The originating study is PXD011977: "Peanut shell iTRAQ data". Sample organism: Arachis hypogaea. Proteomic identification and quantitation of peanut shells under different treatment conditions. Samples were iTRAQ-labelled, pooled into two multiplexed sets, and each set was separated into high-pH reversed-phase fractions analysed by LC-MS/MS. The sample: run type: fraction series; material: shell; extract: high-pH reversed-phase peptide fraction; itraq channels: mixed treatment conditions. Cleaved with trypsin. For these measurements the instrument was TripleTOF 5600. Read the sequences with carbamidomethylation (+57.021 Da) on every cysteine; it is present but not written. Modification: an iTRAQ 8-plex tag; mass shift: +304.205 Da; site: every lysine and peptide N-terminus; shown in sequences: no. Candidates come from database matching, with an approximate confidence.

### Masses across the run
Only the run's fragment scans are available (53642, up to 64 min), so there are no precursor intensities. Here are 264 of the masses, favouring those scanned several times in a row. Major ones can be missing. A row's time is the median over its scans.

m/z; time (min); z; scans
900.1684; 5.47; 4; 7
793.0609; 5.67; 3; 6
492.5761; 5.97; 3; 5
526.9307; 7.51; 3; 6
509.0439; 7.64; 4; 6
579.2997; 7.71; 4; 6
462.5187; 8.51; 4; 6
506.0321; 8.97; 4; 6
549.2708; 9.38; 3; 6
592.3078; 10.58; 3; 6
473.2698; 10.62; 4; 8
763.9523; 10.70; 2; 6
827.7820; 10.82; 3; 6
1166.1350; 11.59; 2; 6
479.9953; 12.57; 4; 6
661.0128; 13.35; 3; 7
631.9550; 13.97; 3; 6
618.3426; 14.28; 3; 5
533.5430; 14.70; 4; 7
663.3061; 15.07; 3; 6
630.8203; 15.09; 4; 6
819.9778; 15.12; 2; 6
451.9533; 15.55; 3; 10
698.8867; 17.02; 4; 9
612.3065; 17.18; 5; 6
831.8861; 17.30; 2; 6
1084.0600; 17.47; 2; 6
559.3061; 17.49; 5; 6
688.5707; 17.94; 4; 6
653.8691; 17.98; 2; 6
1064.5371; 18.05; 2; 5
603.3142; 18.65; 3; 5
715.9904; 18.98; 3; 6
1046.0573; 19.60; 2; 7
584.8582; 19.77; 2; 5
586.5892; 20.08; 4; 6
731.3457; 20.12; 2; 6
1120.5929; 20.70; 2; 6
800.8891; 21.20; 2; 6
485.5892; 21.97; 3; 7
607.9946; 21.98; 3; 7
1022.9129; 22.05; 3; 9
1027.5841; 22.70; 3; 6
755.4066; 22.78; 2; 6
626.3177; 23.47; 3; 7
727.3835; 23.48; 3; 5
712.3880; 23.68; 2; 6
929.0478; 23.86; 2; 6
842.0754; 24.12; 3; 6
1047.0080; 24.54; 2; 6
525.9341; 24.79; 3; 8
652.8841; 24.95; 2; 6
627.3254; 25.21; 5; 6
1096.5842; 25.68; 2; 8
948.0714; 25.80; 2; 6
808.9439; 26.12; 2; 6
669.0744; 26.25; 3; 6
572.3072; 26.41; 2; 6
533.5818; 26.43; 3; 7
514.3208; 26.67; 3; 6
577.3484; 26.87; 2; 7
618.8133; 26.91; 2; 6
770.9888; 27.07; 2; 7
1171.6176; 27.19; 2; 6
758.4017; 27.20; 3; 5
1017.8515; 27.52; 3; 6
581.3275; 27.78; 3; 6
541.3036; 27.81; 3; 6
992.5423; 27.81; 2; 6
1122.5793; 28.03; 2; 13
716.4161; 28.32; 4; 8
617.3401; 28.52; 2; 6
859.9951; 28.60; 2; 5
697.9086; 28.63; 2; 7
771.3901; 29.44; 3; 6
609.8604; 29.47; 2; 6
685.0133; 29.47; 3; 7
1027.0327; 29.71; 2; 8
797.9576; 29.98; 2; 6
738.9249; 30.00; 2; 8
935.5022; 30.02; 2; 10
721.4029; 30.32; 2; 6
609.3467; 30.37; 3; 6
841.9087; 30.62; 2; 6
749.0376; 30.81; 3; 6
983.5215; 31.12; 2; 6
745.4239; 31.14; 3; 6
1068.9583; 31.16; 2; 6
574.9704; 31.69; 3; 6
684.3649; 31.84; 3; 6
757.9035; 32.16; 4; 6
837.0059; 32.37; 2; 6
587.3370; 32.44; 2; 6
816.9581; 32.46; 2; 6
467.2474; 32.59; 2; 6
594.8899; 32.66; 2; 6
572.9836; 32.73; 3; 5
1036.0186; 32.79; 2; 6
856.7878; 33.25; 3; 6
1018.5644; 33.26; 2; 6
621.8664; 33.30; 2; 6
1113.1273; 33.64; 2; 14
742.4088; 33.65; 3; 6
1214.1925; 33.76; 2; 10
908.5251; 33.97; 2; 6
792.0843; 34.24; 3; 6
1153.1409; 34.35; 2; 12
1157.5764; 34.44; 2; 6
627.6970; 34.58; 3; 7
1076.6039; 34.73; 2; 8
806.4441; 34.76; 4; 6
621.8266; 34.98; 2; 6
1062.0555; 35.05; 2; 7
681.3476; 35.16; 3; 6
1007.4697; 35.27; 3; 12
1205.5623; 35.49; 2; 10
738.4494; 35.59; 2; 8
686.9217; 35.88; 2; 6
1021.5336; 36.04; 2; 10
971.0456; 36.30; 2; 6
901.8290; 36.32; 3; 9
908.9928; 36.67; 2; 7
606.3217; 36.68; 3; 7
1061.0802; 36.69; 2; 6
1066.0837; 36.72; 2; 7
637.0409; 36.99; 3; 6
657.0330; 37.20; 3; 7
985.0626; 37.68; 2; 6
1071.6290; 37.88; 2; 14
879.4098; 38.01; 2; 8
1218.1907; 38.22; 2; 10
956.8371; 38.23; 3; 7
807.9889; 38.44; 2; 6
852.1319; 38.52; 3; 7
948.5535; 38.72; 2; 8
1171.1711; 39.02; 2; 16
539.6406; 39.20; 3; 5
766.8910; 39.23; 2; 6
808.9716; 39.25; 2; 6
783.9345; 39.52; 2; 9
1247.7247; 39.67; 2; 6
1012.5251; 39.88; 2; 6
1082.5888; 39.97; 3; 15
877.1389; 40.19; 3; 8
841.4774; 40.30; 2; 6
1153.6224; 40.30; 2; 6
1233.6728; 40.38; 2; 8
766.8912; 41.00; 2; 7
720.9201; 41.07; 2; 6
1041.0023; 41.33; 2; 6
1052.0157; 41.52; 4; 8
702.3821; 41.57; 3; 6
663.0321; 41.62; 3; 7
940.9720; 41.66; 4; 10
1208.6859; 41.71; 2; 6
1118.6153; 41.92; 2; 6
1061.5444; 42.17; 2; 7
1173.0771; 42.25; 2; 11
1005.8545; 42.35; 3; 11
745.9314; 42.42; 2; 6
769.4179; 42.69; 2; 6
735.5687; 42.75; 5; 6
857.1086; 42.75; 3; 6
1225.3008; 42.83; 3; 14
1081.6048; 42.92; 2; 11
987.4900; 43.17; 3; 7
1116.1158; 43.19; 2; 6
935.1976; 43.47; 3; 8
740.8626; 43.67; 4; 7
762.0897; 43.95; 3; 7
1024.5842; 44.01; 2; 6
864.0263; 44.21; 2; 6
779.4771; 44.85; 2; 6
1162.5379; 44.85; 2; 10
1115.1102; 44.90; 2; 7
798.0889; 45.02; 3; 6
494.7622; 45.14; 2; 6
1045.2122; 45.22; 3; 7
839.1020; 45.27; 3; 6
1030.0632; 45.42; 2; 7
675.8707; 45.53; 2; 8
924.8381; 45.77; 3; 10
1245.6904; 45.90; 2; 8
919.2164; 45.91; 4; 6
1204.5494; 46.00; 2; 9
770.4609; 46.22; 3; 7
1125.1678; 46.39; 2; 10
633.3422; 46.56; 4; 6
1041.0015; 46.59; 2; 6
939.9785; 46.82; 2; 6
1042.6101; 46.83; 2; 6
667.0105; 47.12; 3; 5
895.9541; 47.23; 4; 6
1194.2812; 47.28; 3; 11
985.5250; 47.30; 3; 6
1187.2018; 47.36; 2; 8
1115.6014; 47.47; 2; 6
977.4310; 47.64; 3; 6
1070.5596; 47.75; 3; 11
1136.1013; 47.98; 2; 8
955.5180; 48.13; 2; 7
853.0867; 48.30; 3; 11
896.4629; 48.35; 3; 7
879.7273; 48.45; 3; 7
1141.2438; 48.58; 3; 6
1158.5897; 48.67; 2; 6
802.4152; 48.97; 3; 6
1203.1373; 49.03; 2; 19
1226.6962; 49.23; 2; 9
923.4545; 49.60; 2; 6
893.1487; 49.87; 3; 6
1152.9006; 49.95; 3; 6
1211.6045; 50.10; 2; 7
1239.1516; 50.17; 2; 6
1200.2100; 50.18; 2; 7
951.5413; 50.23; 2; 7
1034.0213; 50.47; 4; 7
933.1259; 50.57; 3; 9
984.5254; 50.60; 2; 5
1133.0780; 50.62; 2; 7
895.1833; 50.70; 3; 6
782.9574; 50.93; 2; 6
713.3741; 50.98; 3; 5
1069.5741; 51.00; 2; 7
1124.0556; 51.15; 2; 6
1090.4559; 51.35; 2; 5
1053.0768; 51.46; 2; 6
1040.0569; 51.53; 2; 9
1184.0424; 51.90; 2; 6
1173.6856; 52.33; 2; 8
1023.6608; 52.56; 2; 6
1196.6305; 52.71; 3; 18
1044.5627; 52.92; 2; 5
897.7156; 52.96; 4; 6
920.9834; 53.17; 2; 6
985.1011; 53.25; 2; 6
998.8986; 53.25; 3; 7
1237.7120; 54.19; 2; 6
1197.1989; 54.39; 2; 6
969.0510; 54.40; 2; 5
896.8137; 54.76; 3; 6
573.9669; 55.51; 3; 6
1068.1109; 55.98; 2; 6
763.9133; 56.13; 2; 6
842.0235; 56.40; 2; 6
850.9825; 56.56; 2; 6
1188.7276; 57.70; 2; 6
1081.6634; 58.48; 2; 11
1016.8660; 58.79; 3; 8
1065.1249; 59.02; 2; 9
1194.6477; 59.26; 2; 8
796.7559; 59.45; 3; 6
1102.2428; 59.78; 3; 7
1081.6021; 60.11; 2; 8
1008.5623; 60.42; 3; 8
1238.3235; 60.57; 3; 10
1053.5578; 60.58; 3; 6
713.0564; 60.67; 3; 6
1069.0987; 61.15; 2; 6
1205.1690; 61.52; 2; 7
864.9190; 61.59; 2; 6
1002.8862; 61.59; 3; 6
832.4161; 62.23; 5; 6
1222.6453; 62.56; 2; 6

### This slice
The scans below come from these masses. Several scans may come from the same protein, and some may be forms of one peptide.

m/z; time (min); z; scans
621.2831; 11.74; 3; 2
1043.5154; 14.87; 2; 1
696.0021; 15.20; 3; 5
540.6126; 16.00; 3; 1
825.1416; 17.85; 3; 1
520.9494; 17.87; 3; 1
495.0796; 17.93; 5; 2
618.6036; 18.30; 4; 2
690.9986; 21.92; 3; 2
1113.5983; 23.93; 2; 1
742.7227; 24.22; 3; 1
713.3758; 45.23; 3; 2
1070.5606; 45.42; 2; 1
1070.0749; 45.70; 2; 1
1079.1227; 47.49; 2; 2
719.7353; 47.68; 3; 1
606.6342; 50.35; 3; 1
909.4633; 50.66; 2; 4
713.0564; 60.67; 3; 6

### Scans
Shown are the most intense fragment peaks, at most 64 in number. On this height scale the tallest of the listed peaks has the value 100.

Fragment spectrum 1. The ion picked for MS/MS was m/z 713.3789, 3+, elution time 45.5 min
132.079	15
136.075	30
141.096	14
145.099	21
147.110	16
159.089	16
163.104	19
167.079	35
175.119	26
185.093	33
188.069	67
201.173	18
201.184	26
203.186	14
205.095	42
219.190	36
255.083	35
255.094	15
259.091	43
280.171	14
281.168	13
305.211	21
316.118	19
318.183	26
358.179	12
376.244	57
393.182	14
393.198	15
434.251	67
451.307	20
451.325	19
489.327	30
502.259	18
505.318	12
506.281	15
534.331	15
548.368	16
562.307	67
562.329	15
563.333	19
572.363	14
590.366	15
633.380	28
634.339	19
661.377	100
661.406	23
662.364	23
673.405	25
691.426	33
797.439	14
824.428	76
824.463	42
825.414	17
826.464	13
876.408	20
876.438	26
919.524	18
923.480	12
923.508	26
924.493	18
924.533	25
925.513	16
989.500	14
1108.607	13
Ions assigned: b1 = 376.244, b4 = 691.426, b2 = 489.327, y1 = 175.119, y7 = 876.438, b4-H2O = 673.405, cleaved tag = 305.211, y5 = 634.339, b6 = 919.524, y14++ = 825.414, y4 = 506.281, y3 = 393.198, y8 = 989.500, b3-H2O = 572.363
Match: AITTIDTEINQQLSMR (99%)
Protein: CCR4-NOT transcription complex subunit (Ahy_A02g009473, A0A445EHC9)

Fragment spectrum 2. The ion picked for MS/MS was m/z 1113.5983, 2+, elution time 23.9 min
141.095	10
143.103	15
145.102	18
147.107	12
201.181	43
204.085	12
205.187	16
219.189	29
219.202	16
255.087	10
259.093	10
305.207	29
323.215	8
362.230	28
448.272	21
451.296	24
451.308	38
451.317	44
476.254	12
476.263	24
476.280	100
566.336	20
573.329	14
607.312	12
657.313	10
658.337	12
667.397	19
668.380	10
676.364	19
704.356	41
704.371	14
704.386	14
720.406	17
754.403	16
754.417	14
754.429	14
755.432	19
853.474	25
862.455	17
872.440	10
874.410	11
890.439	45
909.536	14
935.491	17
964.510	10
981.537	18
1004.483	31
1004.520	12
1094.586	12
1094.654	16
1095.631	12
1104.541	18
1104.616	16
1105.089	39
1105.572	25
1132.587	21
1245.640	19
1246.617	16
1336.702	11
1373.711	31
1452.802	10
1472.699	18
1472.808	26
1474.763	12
Ions assigned: b2 = 476.280, b5 = 890.439, y1 = 451.317, prec-NH3++ = 1105.089, b9 = 1373.711, b6 = 1004.483, b1 = 362.230, y2 = 566.336, y3 = 667.397, b8 = 1245.640, y6 = 981.537, a5 = 862.455, y7 = 1094.654, b4 = 704.371, y4 = 754.429, b3 = 573.329, b5-H2O = 872.440, y6-NH3 = 964.510
Match: GNPMWNQLQVSTDK (99%)
Protein: Aconitate hydratase (Ahy_A03g015651, A0A445E1C3)

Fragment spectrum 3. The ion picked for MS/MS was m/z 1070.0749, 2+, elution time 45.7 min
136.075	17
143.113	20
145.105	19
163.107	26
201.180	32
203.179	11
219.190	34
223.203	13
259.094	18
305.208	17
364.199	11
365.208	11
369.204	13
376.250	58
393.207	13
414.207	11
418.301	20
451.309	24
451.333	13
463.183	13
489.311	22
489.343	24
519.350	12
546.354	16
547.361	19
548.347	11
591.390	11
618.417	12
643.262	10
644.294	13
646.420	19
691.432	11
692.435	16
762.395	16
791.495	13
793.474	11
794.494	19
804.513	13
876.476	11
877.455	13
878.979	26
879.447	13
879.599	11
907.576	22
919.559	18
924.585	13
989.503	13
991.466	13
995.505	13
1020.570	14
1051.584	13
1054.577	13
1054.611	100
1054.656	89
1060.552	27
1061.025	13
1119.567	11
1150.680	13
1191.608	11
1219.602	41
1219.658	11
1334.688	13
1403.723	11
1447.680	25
Ions assigned: b1 = 376.250, y10 = 1219.602, prec-H2O++ = 1060.552, b2 = 489.343, y6 = 762.395, b4 isotope = 692.435, b7 = 1020.570, y8 = 989.503, b5 = 804.513, b4 = 691.432
Match: AITTIDTEINQQLSMR selected as M+1 (99%)
Protein: CCR4-NOT transcription complex subunit (Ahy_A02g009473, A0A445EHC9)

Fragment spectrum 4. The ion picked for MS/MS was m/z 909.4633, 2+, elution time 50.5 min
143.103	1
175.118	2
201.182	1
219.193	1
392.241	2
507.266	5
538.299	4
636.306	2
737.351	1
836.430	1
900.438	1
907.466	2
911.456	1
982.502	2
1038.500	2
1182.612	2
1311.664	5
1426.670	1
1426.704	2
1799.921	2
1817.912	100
Ions assigned: prec = 1817.912, b2 = 507.266, y11 = 1311.664, y4 = 538.299, y8 = 982.502, y1 = 175.118, b6 = 907.466, b1 = 392.241, y10 = 1182.612, y12 = 1426.704, b3 = 636.306, b7 = 1038.500, b4 = 737.351, b5 = 836.430, y7 = 911.456
Match: SDETVAMIESYLR (99%)
Protein: Aconitate hydratase (Ahy_A03g015651, A0A445E1C3)

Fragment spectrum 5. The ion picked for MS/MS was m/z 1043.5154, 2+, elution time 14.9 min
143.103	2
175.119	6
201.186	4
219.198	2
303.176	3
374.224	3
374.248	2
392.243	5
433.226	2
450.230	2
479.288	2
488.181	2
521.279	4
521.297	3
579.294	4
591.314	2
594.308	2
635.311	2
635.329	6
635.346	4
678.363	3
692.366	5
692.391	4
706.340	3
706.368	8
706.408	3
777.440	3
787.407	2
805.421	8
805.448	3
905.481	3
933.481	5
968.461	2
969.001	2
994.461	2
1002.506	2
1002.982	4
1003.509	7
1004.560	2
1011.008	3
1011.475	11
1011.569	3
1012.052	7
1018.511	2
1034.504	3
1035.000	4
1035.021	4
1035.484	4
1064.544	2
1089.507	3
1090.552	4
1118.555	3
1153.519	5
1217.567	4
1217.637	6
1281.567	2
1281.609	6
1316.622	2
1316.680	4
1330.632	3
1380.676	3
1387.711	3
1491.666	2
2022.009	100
Ions assigned: b4 = 706.368, y10 = 1281.609, y1 = 175.119, b3 = 635.329, b6 = 933.481, b1 = 392.243, y5 = 692.366, y9 = 1153.519, prec-NH3++ = 1035.000, y4 = 579.294, b2 = 521.279, y11 = 1380.676, prec-H2O++ = 1034.504, b8 = 1118.555, b5 = 805.448, y2 = 303.176, a5 = 777.440, y3-NH3 = 433.226, y7 = 968.461
Match: SENAVQANM[Oxidation]ELEFQR (99%)
Protein: Aconitate hydratase (Ahy_A03g015651, A0A445E1C3)

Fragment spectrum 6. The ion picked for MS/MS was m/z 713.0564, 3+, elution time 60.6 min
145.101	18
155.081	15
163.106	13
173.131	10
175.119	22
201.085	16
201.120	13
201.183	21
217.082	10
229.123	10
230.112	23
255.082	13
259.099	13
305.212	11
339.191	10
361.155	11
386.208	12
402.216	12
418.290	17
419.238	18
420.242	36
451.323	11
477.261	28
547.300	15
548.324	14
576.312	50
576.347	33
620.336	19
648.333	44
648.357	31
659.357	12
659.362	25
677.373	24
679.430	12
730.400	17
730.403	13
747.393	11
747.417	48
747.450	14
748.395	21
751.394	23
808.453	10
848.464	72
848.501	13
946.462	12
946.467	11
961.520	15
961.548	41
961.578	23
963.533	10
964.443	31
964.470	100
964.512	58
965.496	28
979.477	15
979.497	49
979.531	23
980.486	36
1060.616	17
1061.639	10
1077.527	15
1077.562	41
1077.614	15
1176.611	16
Ions assigned: y7 = 848.464, y6 = 747.417, y8 = 961.548, b8 = 1077.562, b1 = 420.242, b2 = 477.261, b4-H2O = 659.362, b4 = 677.373, int. TQ = 230.112, y1 = 175.119, y3 = 419.238, y9 = 1060.616, y4 = 547.300, b5-H2O = 730.403, y3-NH3 = 402.216, cleaved tag = 305.212, int. TQM = 361.155, b7-H2O = 946.467, int. TD = 217.082
Match: N[Deamidated]GVTATDLVLTVTQMLR (99%)
Protein: Aconitate hydratase (Ahy_A03g015651, A0A445E1C3)

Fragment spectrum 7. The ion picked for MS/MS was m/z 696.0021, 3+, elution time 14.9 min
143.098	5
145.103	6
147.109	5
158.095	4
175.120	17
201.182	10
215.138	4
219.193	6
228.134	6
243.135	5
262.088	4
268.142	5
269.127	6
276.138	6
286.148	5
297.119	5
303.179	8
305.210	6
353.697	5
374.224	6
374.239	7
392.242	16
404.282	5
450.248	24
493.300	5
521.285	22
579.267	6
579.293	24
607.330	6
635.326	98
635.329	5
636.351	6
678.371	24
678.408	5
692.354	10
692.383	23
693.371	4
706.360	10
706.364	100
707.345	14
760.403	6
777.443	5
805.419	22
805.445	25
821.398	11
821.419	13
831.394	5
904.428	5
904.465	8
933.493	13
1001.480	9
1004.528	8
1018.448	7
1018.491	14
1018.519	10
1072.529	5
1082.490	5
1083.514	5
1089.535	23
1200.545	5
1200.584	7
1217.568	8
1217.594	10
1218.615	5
Same neutral mass as scan 5, in a different charge state and at about the same time. Shared peaks include scan 5's b2, b3, b4, b5, b6, y1, y2 and y4.
Ions assigned: b4 = 706.364, b5 = 805.445, a4 = 678.371, y3 = 450.248, y4 = 579.293, y9-CH4SO = 1089.535, y5 = 692.383, b2 = 521.285, y1 = 175.120, b1 = 392.242, y8-CH4SO = 1018.491, b6 = 933.493, y6 = 821.419, y10-CH4SO = 1217.594, b7 = 1004.528, y2 = 303.179, int. VQ = 228.134, cleaved tag = 305.210, a3 = 607.330, y2-NH3 = 286.148, a2 = 493.300, b3 = 635.329, y8 = 1082.490, int. EL = 243.135, a5 = 777.443, int. NM[Oxidation] = 262.088, int. EL-CO = 215.138, y1-NH3 = 158.095
Match: SENAVQANM[Oxidation]ELEFQR (99%)
Protein: Aconitate hydratase (Ahy_A03g015651, A0A445E1C3)

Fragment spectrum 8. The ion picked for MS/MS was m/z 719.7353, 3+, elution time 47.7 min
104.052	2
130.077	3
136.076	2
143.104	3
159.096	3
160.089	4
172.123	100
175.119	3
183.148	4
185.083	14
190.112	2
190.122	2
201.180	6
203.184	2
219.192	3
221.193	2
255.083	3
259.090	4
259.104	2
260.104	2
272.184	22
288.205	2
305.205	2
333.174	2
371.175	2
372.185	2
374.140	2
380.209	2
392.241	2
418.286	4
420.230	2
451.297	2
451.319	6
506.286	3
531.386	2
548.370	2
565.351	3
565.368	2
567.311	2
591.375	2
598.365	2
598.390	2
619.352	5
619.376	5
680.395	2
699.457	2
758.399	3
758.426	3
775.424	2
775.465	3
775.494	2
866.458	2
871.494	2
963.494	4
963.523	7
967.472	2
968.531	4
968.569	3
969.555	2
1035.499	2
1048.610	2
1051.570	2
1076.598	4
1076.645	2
Ions assigned: b7 = 963.523, y1 = 451.319, b3 = 619.376, b8 = 1076.598, y5 = 968.569, b5 = 775.465, y3 = 758.426, b2 = 506.286, y2 = 598.390, imm(M) = 104.052, a8 = 1048.610, y4 = 871.494, a3 = 591.375, b1 = 392.241
Match: SNLVGMGIIPLCFK (90%)
Protein: Aconitate hydratase (Ahy_A03g015651, A0A445E1C3)

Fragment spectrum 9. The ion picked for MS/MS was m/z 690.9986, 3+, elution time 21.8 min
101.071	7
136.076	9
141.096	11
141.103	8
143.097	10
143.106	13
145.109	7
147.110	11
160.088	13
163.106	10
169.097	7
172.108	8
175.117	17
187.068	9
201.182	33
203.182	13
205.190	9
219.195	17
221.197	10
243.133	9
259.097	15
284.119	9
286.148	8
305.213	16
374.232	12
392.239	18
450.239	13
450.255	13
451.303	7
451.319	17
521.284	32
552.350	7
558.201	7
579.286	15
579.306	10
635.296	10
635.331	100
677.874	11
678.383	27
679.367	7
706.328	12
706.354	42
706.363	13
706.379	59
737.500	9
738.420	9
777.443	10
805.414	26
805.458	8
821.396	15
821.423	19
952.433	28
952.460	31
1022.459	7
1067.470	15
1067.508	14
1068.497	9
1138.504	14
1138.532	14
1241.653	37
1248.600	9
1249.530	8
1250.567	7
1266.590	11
Compared with scan 7, this peptide measures about 15.01 Da lighter. Shared peaks include that scan's b1, b2, b3, b4, y1, y3, y4 and y6. Shifted by that mass: scan 7's y8 to 1067.470.
Ions assigned: b3 = 635.331, b2 = 521.284, y7 = 952.460, y6 = 821.423, b1 = 392.239, y1 = 175.117, cleaved tag = 305.213, y8 = 1067.470, y4 = 579.286, y9 = 1138.532, y3 = 450.239, b4 = 706.363, y10 = 1266.590, y10-NH3 = 1249.530, y2-NH3 = 286.148, imm(Q) = 101.071
Match: SENAVQAN[Deamidated]MELEFQR (98%)
Protein: Aconitate hydratase (Ahy_A03g015651, A0A445E1C3)

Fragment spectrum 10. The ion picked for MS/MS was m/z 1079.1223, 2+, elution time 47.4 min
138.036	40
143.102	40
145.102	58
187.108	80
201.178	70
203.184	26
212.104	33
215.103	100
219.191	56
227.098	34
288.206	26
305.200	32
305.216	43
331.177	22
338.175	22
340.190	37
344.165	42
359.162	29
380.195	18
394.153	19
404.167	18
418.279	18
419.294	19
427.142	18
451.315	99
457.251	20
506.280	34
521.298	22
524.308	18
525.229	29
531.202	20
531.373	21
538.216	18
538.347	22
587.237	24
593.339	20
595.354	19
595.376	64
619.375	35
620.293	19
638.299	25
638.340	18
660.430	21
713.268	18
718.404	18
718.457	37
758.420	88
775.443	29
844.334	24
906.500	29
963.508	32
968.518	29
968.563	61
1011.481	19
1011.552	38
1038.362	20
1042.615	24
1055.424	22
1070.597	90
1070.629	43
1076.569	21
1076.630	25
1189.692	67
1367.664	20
Same neutral mass as scan 8, at another charge and at about the same time. The peaks in common include scan 8's b2, b3, b7, y1, y3 and y5.
Ions assigned: y1 = 451.315, prec-NH3++ = 1070.597, y3 = 758.420, b9 = 1189.692, y5 = 968.563, b3 = 619.375, b2 = 506.280, b7 = 963.508, b6 = 906.500
Match: SNLVGMGIIPLCFK (99%)
Protein: Aconitate hydratase (Ahy_A03g015651, A0A445E1C3)

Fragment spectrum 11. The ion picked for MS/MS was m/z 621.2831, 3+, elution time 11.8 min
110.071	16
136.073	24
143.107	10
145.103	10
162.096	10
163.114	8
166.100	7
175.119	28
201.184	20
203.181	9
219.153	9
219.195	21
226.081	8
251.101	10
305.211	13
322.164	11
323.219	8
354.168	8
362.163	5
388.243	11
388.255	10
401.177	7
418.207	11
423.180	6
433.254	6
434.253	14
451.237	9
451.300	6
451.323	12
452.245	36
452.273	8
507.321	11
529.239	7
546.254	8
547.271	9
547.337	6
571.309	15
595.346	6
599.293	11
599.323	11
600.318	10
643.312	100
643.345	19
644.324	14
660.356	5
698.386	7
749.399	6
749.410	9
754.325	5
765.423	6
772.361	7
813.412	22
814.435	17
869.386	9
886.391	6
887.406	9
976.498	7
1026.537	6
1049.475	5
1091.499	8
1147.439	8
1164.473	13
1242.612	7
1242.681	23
Ions assigned: y5 = 643.312, b1 = 452.245, y1 = 175.119, imm(Y) = 136.073, b4 = 813.412, cleaved tag = 305.211, y9 = 1164.473, y3 = 418.207, b2 = 599.323, y5++ = 322.164, b4-CH4SO = 749.410, y7-NH3 = 869.386, y4 = 546.254, y6 = 772.361, b3 = 698.386, y3-NH3 = 401.177, y4-NH3 = 529.239, y7 = 886.391, y8 = 1049.475
Match: M[Oxidation]FVDYNEPQQDR (99%)
Protein: Aconitate hydratase (Ahy_A03g015651, A0A445E1C3)

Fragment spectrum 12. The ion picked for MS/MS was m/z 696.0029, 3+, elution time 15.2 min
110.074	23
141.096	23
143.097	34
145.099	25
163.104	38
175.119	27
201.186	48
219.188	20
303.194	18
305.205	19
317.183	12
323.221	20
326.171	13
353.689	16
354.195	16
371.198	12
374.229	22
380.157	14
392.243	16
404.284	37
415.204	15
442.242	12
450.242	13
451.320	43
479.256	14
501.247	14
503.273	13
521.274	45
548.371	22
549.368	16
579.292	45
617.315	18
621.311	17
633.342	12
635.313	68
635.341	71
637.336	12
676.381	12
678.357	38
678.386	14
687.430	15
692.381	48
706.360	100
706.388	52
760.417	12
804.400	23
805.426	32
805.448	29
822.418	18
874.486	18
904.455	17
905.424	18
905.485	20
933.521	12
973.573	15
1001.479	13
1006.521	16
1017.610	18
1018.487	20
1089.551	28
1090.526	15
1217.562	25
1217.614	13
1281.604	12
Same precursor as scan 7 and at about the same time. The peaks in common include that scan's b1, b3, b4, b5, y1, y3, y4 and y5.
Ions assigned: b4 = 706.360, b3 = 635.341, y5 = 692.381, y4 = 579.292, b5 = 805.426, y1 = 175.119, y6-NH3 = 804.400, b3-H2O = 617.315, y7-CH4SO = 904.455, b1 = 392.243, y3 = 450.242, b2-H2O = 503.273, y10 = 1281.604
Match: SENAVQANM[Oxidation]ELEFQR (99%)
Protein: Aconitate hydratase (Ahy_A03g015651, A0A445E1C3)

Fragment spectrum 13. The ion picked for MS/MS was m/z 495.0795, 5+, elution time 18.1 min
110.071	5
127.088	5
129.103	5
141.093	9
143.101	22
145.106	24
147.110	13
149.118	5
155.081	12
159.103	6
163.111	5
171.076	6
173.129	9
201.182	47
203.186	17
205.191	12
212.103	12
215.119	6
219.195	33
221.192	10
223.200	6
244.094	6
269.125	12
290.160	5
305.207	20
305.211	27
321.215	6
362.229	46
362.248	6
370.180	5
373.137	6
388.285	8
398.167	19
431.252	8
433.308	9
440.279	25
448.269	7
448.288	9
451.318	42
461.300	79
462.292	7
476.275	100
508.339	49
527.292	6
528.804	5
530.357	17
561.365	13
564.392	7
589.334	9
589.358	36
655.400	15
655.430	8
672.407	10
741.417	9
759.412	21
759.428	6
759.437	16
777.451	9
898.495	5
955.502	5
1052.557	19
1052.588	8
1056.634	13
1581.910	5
Ions assigned: b2 = 476.275, y2 = 508.339, b1 = 362.229, y1 = 451.318, b3 = 589.358, cleaved tag = 305.211, int. PGGGE = 398.167, y8 = 1052.557, y3 = 655.400, a3 = 561.365, int. PGGG = 269.125, int. PGG = 212.103, b4-H2O = 672.407, y1-H2O = 433.308, a2 = 448.288, b5 = 777.451, b5-H2O = 759.428, y10 = 1581.910, y6 = 898.495, y7 = 955.502
Match: GNLTSLPKPGGGEFGK (99%)
Protein: Aconitate hydratase (Ahy_A03g015651, A0A445E1C3)

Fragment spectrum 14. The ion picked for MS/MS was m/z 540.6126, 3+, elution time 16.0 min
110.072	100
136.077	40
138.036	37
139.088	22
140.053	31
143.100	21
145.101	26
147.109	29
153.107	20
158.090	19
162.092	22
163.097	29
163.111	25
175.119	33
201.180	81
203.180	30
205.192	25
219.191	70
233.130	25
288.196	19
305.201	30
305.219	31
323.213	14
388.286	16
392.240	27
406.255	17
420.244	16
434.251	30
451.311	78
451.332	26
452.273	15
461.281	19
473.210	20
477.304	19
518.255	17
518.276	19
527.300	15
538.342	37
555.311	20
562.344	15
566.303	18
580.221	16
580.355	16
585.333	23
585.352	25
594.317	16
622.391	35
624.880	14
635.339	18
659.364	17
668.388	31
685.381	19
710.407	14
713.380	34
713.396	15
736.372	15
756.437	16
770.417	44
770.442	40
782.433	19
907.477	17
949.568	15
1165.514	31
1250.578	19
Ions assigned: imm(H) = 110.072, y7 = 770.417, y1 = 175.119, y5 = 585.333, y1-NH3 = 158.090, b6++ = 518.276, b5 = 907.477, b1 = 452.273, b3 = 713.396
Match: FNFHGQPAELR (99%)
Protein: Aconitate hydratase (Ahy_A03g015651, A0A445E1C3)

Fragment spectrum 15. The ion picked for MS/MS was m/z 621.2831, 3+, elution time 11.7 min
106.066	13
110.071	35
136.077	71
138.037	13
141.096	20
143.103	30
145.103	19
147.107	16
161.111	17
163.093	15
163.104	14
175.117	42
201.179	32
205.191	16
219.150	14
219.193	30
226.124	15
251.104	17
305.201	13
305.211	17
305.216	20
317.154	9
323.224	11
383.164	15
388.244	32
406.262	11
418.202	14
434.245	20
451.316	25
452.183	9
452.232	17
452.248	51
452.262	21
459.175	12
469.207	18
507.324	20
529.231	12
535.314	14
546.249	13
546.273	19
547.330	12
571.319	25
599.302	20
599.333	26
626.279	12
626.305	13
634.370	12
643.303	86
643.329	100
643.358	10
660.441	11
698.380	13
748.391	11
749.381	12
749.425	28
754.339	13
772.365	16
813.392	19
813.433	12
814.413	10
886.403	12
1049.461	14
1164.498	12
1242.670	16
The same precursor as scan 11 and at about the same time. Recurring here: that scan's b1, b3, y1, y3, y6, y7, y8 and y9.
Ions assigned: imm(Y) = 136.077, b1 = 452.248, y1 = 175.117, a2 = 571.319, y4 = 546.273, int. NEPQ = 469.207, cleaved tag = 305.211, y6 = 772.365, y8 = 1049.461, y3 = 418.202, b3 = 698.380, y6-H2O = 754.339, y4-NH3 = 529.231, y5-NH3 = 626.279, y7 = 886.403, y9 = 1164.498
Match: M[Oxidation]FVDYNEPQQDR (99%)
Protein: Aconitate hydratase (Ahy_A03g015651, A0A445E1C3)

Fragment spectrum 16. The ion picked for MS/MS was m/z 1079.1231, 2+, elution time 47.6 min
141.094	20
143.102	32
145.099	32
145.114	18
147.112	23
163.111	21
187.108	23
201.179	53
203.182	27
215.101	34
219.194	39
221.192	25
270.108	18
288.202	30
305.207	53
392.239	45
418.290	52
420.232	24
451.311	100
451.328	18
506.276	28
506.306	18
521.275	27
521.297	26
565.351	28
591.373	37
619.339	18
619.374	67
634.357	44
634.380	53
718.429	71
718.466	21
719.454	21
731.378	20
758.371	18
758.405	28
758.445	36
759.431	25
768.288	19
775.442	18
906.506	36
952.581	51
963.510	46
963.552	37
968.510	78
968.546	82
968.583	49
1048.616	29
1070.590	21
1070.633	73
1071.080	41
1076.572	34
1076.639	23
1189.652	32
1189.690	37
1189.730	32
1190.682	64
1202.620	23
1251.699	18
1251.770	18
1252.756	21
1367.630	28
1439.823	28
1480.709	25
The same precursor as scan 10 and at about the same time. The peaks in common include scan 10's b2, b3, b6, b7, b9, y1, y3 and y5.
Ions assigned: y1 = 451.311, y5 = 968.546, b4 = 718.429, b3 = 619.374, cleaved tag = 305.207, b7 = 963.510, b1 = 392.239, b9 = 1189.690, a3 = 591.373, b5-NH3 = 758.445, b6 = 906.506, y10 = 1439.823, b2 = 506.276, y3 = 758.405, prec-NH3++ = 1070.590, b5 = 775.442
Match: SNLVGMGIIPLCFK (99%)
Protein: Aconitate hydratase (Ahy_A03g015651, A0A445E1C3)

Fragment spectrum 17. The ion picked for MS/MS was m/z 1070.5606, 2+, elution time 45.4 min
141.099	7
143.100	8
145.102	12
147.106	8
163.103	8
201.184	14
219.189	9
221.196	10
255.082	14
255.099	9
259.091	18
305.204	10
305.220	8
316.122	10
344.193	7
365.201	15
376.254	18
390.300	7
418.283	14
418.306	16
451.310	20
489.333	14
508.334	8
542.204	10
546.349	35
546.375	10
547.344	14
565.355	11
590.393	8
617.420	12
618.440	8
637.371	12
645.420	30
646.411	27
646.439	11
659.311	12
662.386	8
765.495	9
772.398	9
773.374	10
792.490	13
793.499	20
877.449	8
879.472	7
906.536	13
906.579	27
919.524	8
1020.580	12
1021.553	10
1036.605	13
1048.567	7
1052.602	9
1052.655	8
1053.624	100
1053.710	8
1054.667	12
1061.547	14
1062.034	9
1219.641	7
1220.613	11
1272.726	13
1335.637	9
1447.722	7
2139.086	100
Ions assigned: b1 = 376.254, b2 = 489.333, y11-NH3++ = 659.311, b7 = 1020.580, b6 = 919.524, b3 = 590.393, y12 = 1447.722
Match: AITTIDTEINQQLSMR selected as M+2 (20%); else AITTIDTEIN[Deamidated]QQLSMR selected as M+1 (15%); else AITTIDTEINQ[Deamidated]QLSMR selected as M+1 (10%); else AITTIDTEINQQ[Deamidated]LSMR selected as M+1 (10%)
Deamidation and a 13C precursor both add about 1 Da.
Protein: CCR4-NOT transcription complex subunit (Ahy_A02g009473, A0A445EHC9), if the peptide is right

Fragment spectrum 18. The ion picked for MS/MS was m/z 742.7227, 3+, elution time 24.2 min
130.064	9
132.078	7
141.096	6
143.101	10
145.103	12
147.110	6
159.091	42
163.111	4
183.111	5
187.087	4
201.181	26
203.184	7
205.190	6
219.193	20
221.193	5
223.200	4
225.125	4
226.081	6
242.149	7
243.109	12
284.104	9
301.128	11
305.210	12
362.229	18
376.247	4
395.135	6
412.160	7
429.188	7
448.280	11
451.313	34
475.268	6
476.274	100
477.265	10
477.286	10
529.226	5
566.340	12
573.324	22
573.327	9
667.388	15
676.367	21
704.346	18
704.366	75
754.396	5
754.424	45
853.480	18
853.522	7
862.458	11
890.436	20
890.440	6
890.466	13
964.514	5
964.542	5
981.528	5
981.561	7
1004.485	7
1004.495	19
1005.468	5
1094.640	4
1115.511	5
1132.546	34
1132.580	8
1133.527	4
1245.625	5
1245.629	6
Same neutral mass as scan 2, at another charge and at about the same time. Recurring here: scan 2's b5, b6, b8, y1, y2, y3, y4 and y7.
Ions assigned: b2 = 476.274, b4 = 704.366, y4 = 754.424, imm(W) = 159.091, y1 = 451.313, b7 = 1132.546, a4 = 676.367, b6 = 1004.495, y5 = 853.480, b1 = 362.229, y3 = 667.388, cleaved tag = 305.210, int. NQ = 243.109, y2 = 566.340, a2 = 448.280, int. WN = 301.128, b3 = 573.327, y6 = 981.561, int. WNQ = 429.188, int. QL = 242.149, b5 = 890.440, b8 = 1245.629, y6-NH3 = 964.514, b7-NH3 = 1115.511, y7 = 1094.640
Match: GNPMWNQLQVSTDK (99%)
Protein: Aconitate hydratase (Ahy_A03g015651, A0A445E1C3)

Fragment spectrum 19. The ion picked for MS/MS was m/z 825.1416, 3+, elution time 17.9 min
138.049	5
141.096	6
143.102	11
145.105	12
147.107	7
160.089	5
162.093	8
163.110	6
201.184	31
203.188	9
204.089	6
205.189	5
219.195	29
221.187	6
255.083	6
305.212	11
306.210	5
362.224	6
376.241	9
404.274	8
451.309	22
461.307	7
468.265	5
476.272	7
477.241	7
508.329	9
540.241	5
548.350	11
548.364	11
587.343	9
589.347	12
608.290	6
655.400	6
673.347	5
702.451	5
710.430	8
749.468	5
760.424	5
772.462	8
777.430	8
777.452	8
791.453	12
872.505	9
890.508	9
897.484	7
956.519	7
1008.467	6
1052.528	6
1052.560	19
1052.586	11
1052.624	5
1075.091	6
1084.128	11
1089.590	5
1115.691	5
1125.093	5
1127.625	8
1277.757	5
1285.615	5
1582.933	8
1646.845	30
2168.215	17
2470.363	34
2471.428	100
Ions assigned: y1 = 451.309, y8 = 1052.560, b3 = 589.347, y10++ = 791.453, b6 = 890.508, y2 = 508.329, b6-H2O = 872.505, b8++ = 710.430, b5 = 777.430, b2 = 476.272, y3 = 655.400, b1 = 362.224
Match: GNLTSLPKPGGGEFGK selected as M+2 (90%)
Protein: Aconitate hydratase (Ahy_A03g015651, A0A445E1C3)

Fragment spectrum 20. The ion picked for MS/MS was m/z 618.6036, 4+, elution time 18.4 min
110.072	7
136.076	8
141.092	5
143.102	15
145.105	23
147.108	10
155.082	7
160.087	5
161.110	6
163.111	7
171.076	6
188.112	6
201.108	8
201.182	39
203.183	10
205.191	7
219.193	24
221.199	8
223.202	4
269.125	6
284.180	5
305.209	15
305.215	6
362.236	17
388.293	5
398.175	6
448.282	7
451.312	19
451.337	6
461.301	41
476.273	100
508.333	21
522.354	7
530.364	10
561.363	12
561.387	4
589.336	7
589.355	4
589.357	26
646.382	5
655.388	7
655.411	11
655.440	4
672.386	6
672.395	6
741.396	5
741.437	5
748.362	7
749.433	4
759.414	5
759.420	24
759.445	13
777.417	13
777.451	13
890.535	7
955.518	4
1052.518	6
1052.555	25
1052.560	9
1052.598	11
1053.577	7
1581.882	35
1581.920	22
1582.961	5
Same neutral mass as scan 13, in a different charge state and at about the same time. Recurring here: scan 13's b3, b5, y1, y2, y3, y7, y8 and y10.
Ions assigned: b2 = 476.273, b3 = 589.357, b5-H2O = 759.420, y10 = 1581.920, y2 = 508.333, y1 = 451.312, b1 = 362.236, b5 = 777.451, a3 = 561.363, y3 = 655.411, y8 = 1052.560, a2 = 448.282, b6 = 890.535, b4-H2O = 672.395, int. PGGG = 269.125, cleaved tag = 305.215, y7 = 955.518
Match: GNLTSLPKPGGGEFGK (99%)
Protein: Aconitate hydratase (Ahy_A03g015651, A0A445E1C3)

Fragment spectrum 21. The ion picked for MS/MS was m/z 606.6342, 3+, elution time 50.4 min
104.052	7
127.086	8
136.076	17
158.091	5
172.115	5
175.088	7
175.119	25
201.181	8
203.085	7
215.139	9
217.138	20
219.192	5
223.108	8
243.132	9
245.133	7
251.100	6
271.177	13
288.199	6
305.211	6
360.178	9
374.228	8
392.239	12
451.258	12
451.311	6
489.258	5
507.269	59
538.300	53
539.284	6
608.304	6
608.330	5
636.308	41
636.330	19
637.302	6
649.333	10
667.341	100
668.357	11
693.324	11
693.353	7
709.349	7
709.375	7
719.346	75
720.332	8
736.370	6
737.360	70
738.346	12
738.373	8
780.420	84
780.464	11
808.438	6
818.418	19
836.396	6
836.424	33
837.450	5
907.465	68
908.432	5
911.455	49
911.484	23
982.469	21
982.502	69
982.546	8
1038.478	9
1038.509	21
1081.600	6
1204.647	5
The same neutral mass as scan 4, at another charge and at about the same time. Recurring here: scan 4's b4, b5, b6, b7, y1, y4, y7 and y8.
Ions assigned: y5 = 667.341, y6 = 780.420, b4-H2O = 719.346, b4 = 737.360, y8 = 982.502, b6 = 907.465, b2 = 507.269, y4 = 538.300, y7 = 911.455, b3 = 636.308, b5 = 836.424, y1 = 175.119, b7 = 1038.509, int. MI-CO = 217.138, b5-H2O = 818.418, imm(Y) = 136.076, y2-NH3 = 271.177, y3 = 451.258, b1 = 392.239, y5-H2O = 649.333, int. IE-CO = 215.139, int. IE = 243.132, int. SY-CO = 223.108, int. AM = 203.085, int. MI = 245.133, int. AM-CO = 175.088, imm(M) = 104.052, y2 = 288.199, int. SY = 251.100, cleaved tag = 305.211, b2-H2O = 489.258, y1-NH3 = 158.091, a3 = 608.330
Match: SDETVAMIESYLR (99%)
Protein: Aconitate hydratase (Ahy_A03g015651, A0A445E1C3)

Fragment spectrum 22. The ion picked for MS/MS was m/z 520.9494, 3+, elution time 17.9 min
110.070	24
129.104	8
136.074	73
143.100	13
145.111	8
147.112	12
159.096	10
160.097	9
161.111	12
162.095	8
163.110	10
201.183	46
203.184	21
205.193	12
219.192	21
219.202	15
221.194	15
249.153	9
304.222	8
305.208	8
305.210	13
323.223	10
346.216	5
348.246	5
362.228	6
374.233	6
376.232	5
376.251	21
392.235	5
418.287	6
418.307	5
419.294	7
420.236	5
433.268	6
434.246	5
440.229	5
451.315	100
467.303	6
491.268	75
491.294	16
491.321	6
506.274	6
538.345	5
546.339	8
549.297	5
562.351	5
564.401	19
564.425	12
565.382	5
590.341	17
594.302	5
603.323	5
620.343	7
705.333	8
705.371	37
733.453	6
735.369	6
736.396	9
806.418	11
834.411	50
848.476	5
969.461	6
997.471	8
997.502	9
Ions assigned: y1 = 451.315, b2 = 491.268, imm(Y) = 136.074, b5 = 834.411, b4 = 705.371, b1 = 376.251, y2 = 564.401, b3 = 590.341, cleaved tag = 305.210, a5 = 806.418, b6 = 997.471, y4-NH3++ = 420.236, a3 = 562.351
Match: ADVDEYLK (99%)
Protein: CCR4-NOT transcription complex subunit (Ahy_A02g009473, A0A445EHC9)

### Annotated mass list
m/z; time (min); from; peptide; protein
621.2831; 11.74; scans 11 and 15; M[Oxidation]FVDYNEPQQDR; Aconitate hydratase (A0A445E1C3)
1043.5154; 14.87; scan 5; SENAVQANM[Oxidation]ELEFQR; Aconitate hydratase (A0A445E1C3)
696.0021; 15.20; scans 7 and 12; SENAVQANM[Oxidation]ELEFQR; Aconitate hydratase (A0A445E1C3)
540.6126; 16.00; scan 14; FNFHGQPAELR; Aconitate hydratase (A0A445E1C3)
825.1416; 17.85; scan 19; GNLTSLPKPGGGEFGK selected as M+2; Aconitate hydratase (A0A445E1C3)
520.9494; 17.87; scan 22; ADVDEYLK; CCR4-NOT transcription complex subunit (A0A445EHC9)
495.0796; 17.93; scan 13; GNLTSLPKPGGGEFGK; Aconitate hydratase (A0A445E1C3)
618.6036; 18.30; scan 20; GNLTSLPKPGGGEFGK; Aconitate hydratase (A0A445E1C3)
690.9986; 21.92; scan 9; SENAVQAN[Deamidated]MELEFQR; Aconitate hydratase (A0A445E1C3)
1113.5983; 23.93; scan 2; GNPMWNQLQVSTDK; Aconitate hydratase (A0A445E1C3)
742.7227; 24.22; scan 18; GNPMWNQLQVSTDK; Aconitate hydratase (A0A445E1C3)
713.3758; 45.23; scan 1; AITTIDTEINQQLSMR; CCR4-NOT transcription complex subunit (A0A445EHC9)
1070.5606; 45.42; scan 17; AITTIDTEINQQLSMR selected as M+2 (only a guess); CCR4-NOT transcription complex subunit (A0A445EHC9), if the peptide is right
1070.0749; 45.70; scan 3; AITTIDTEINQQLSMR selected as M+1; CCR4-NOT transcription complex subunit (A0A445EHC9)
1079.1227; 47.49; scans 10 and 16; SNLVGMGIIPLCFK; Aconitate hydratase (A0A445E1C3)
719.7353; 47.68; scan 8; SNLVGMGIIPLCFK; Aconitate hydratase (A0A445E1C3)
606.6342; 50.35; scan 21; SDETVAMIESYLR; Aconitate hydratase (A0A445E1C3)
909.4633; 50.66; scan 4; SDETVAMIESYLR; Aconitate hydratase (A0A445E1C3)
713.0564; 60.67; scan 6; N[Deamidated]GVTATDLVLTVTQMLR; Aconitate hydratase (A0A445E1C3)

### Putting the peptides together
- Scans 1, 3 and 22: 2 peptides of CCR4-NOT transcription complex subunit (Ahy_A02g009473, A0A445EHC9). These scans cover residues 1445-1460 and 2202-2209 of its 2411 residues. Scan 17 may belong here too.
- Scans 2, 4, 5, 6, 7, 8, 9, 10, 11, 12, 13, 14, 15, 16, 18, 19, 20 and 21: 8 peptides of Aconitate hydratase (Ahy_A03g015651, A0A445E1C3). These scans cover residues 97-112, 227-241, 345-361, 418-430, 434-445, 507-517, 711-724 and 899-912 of its 986 residues.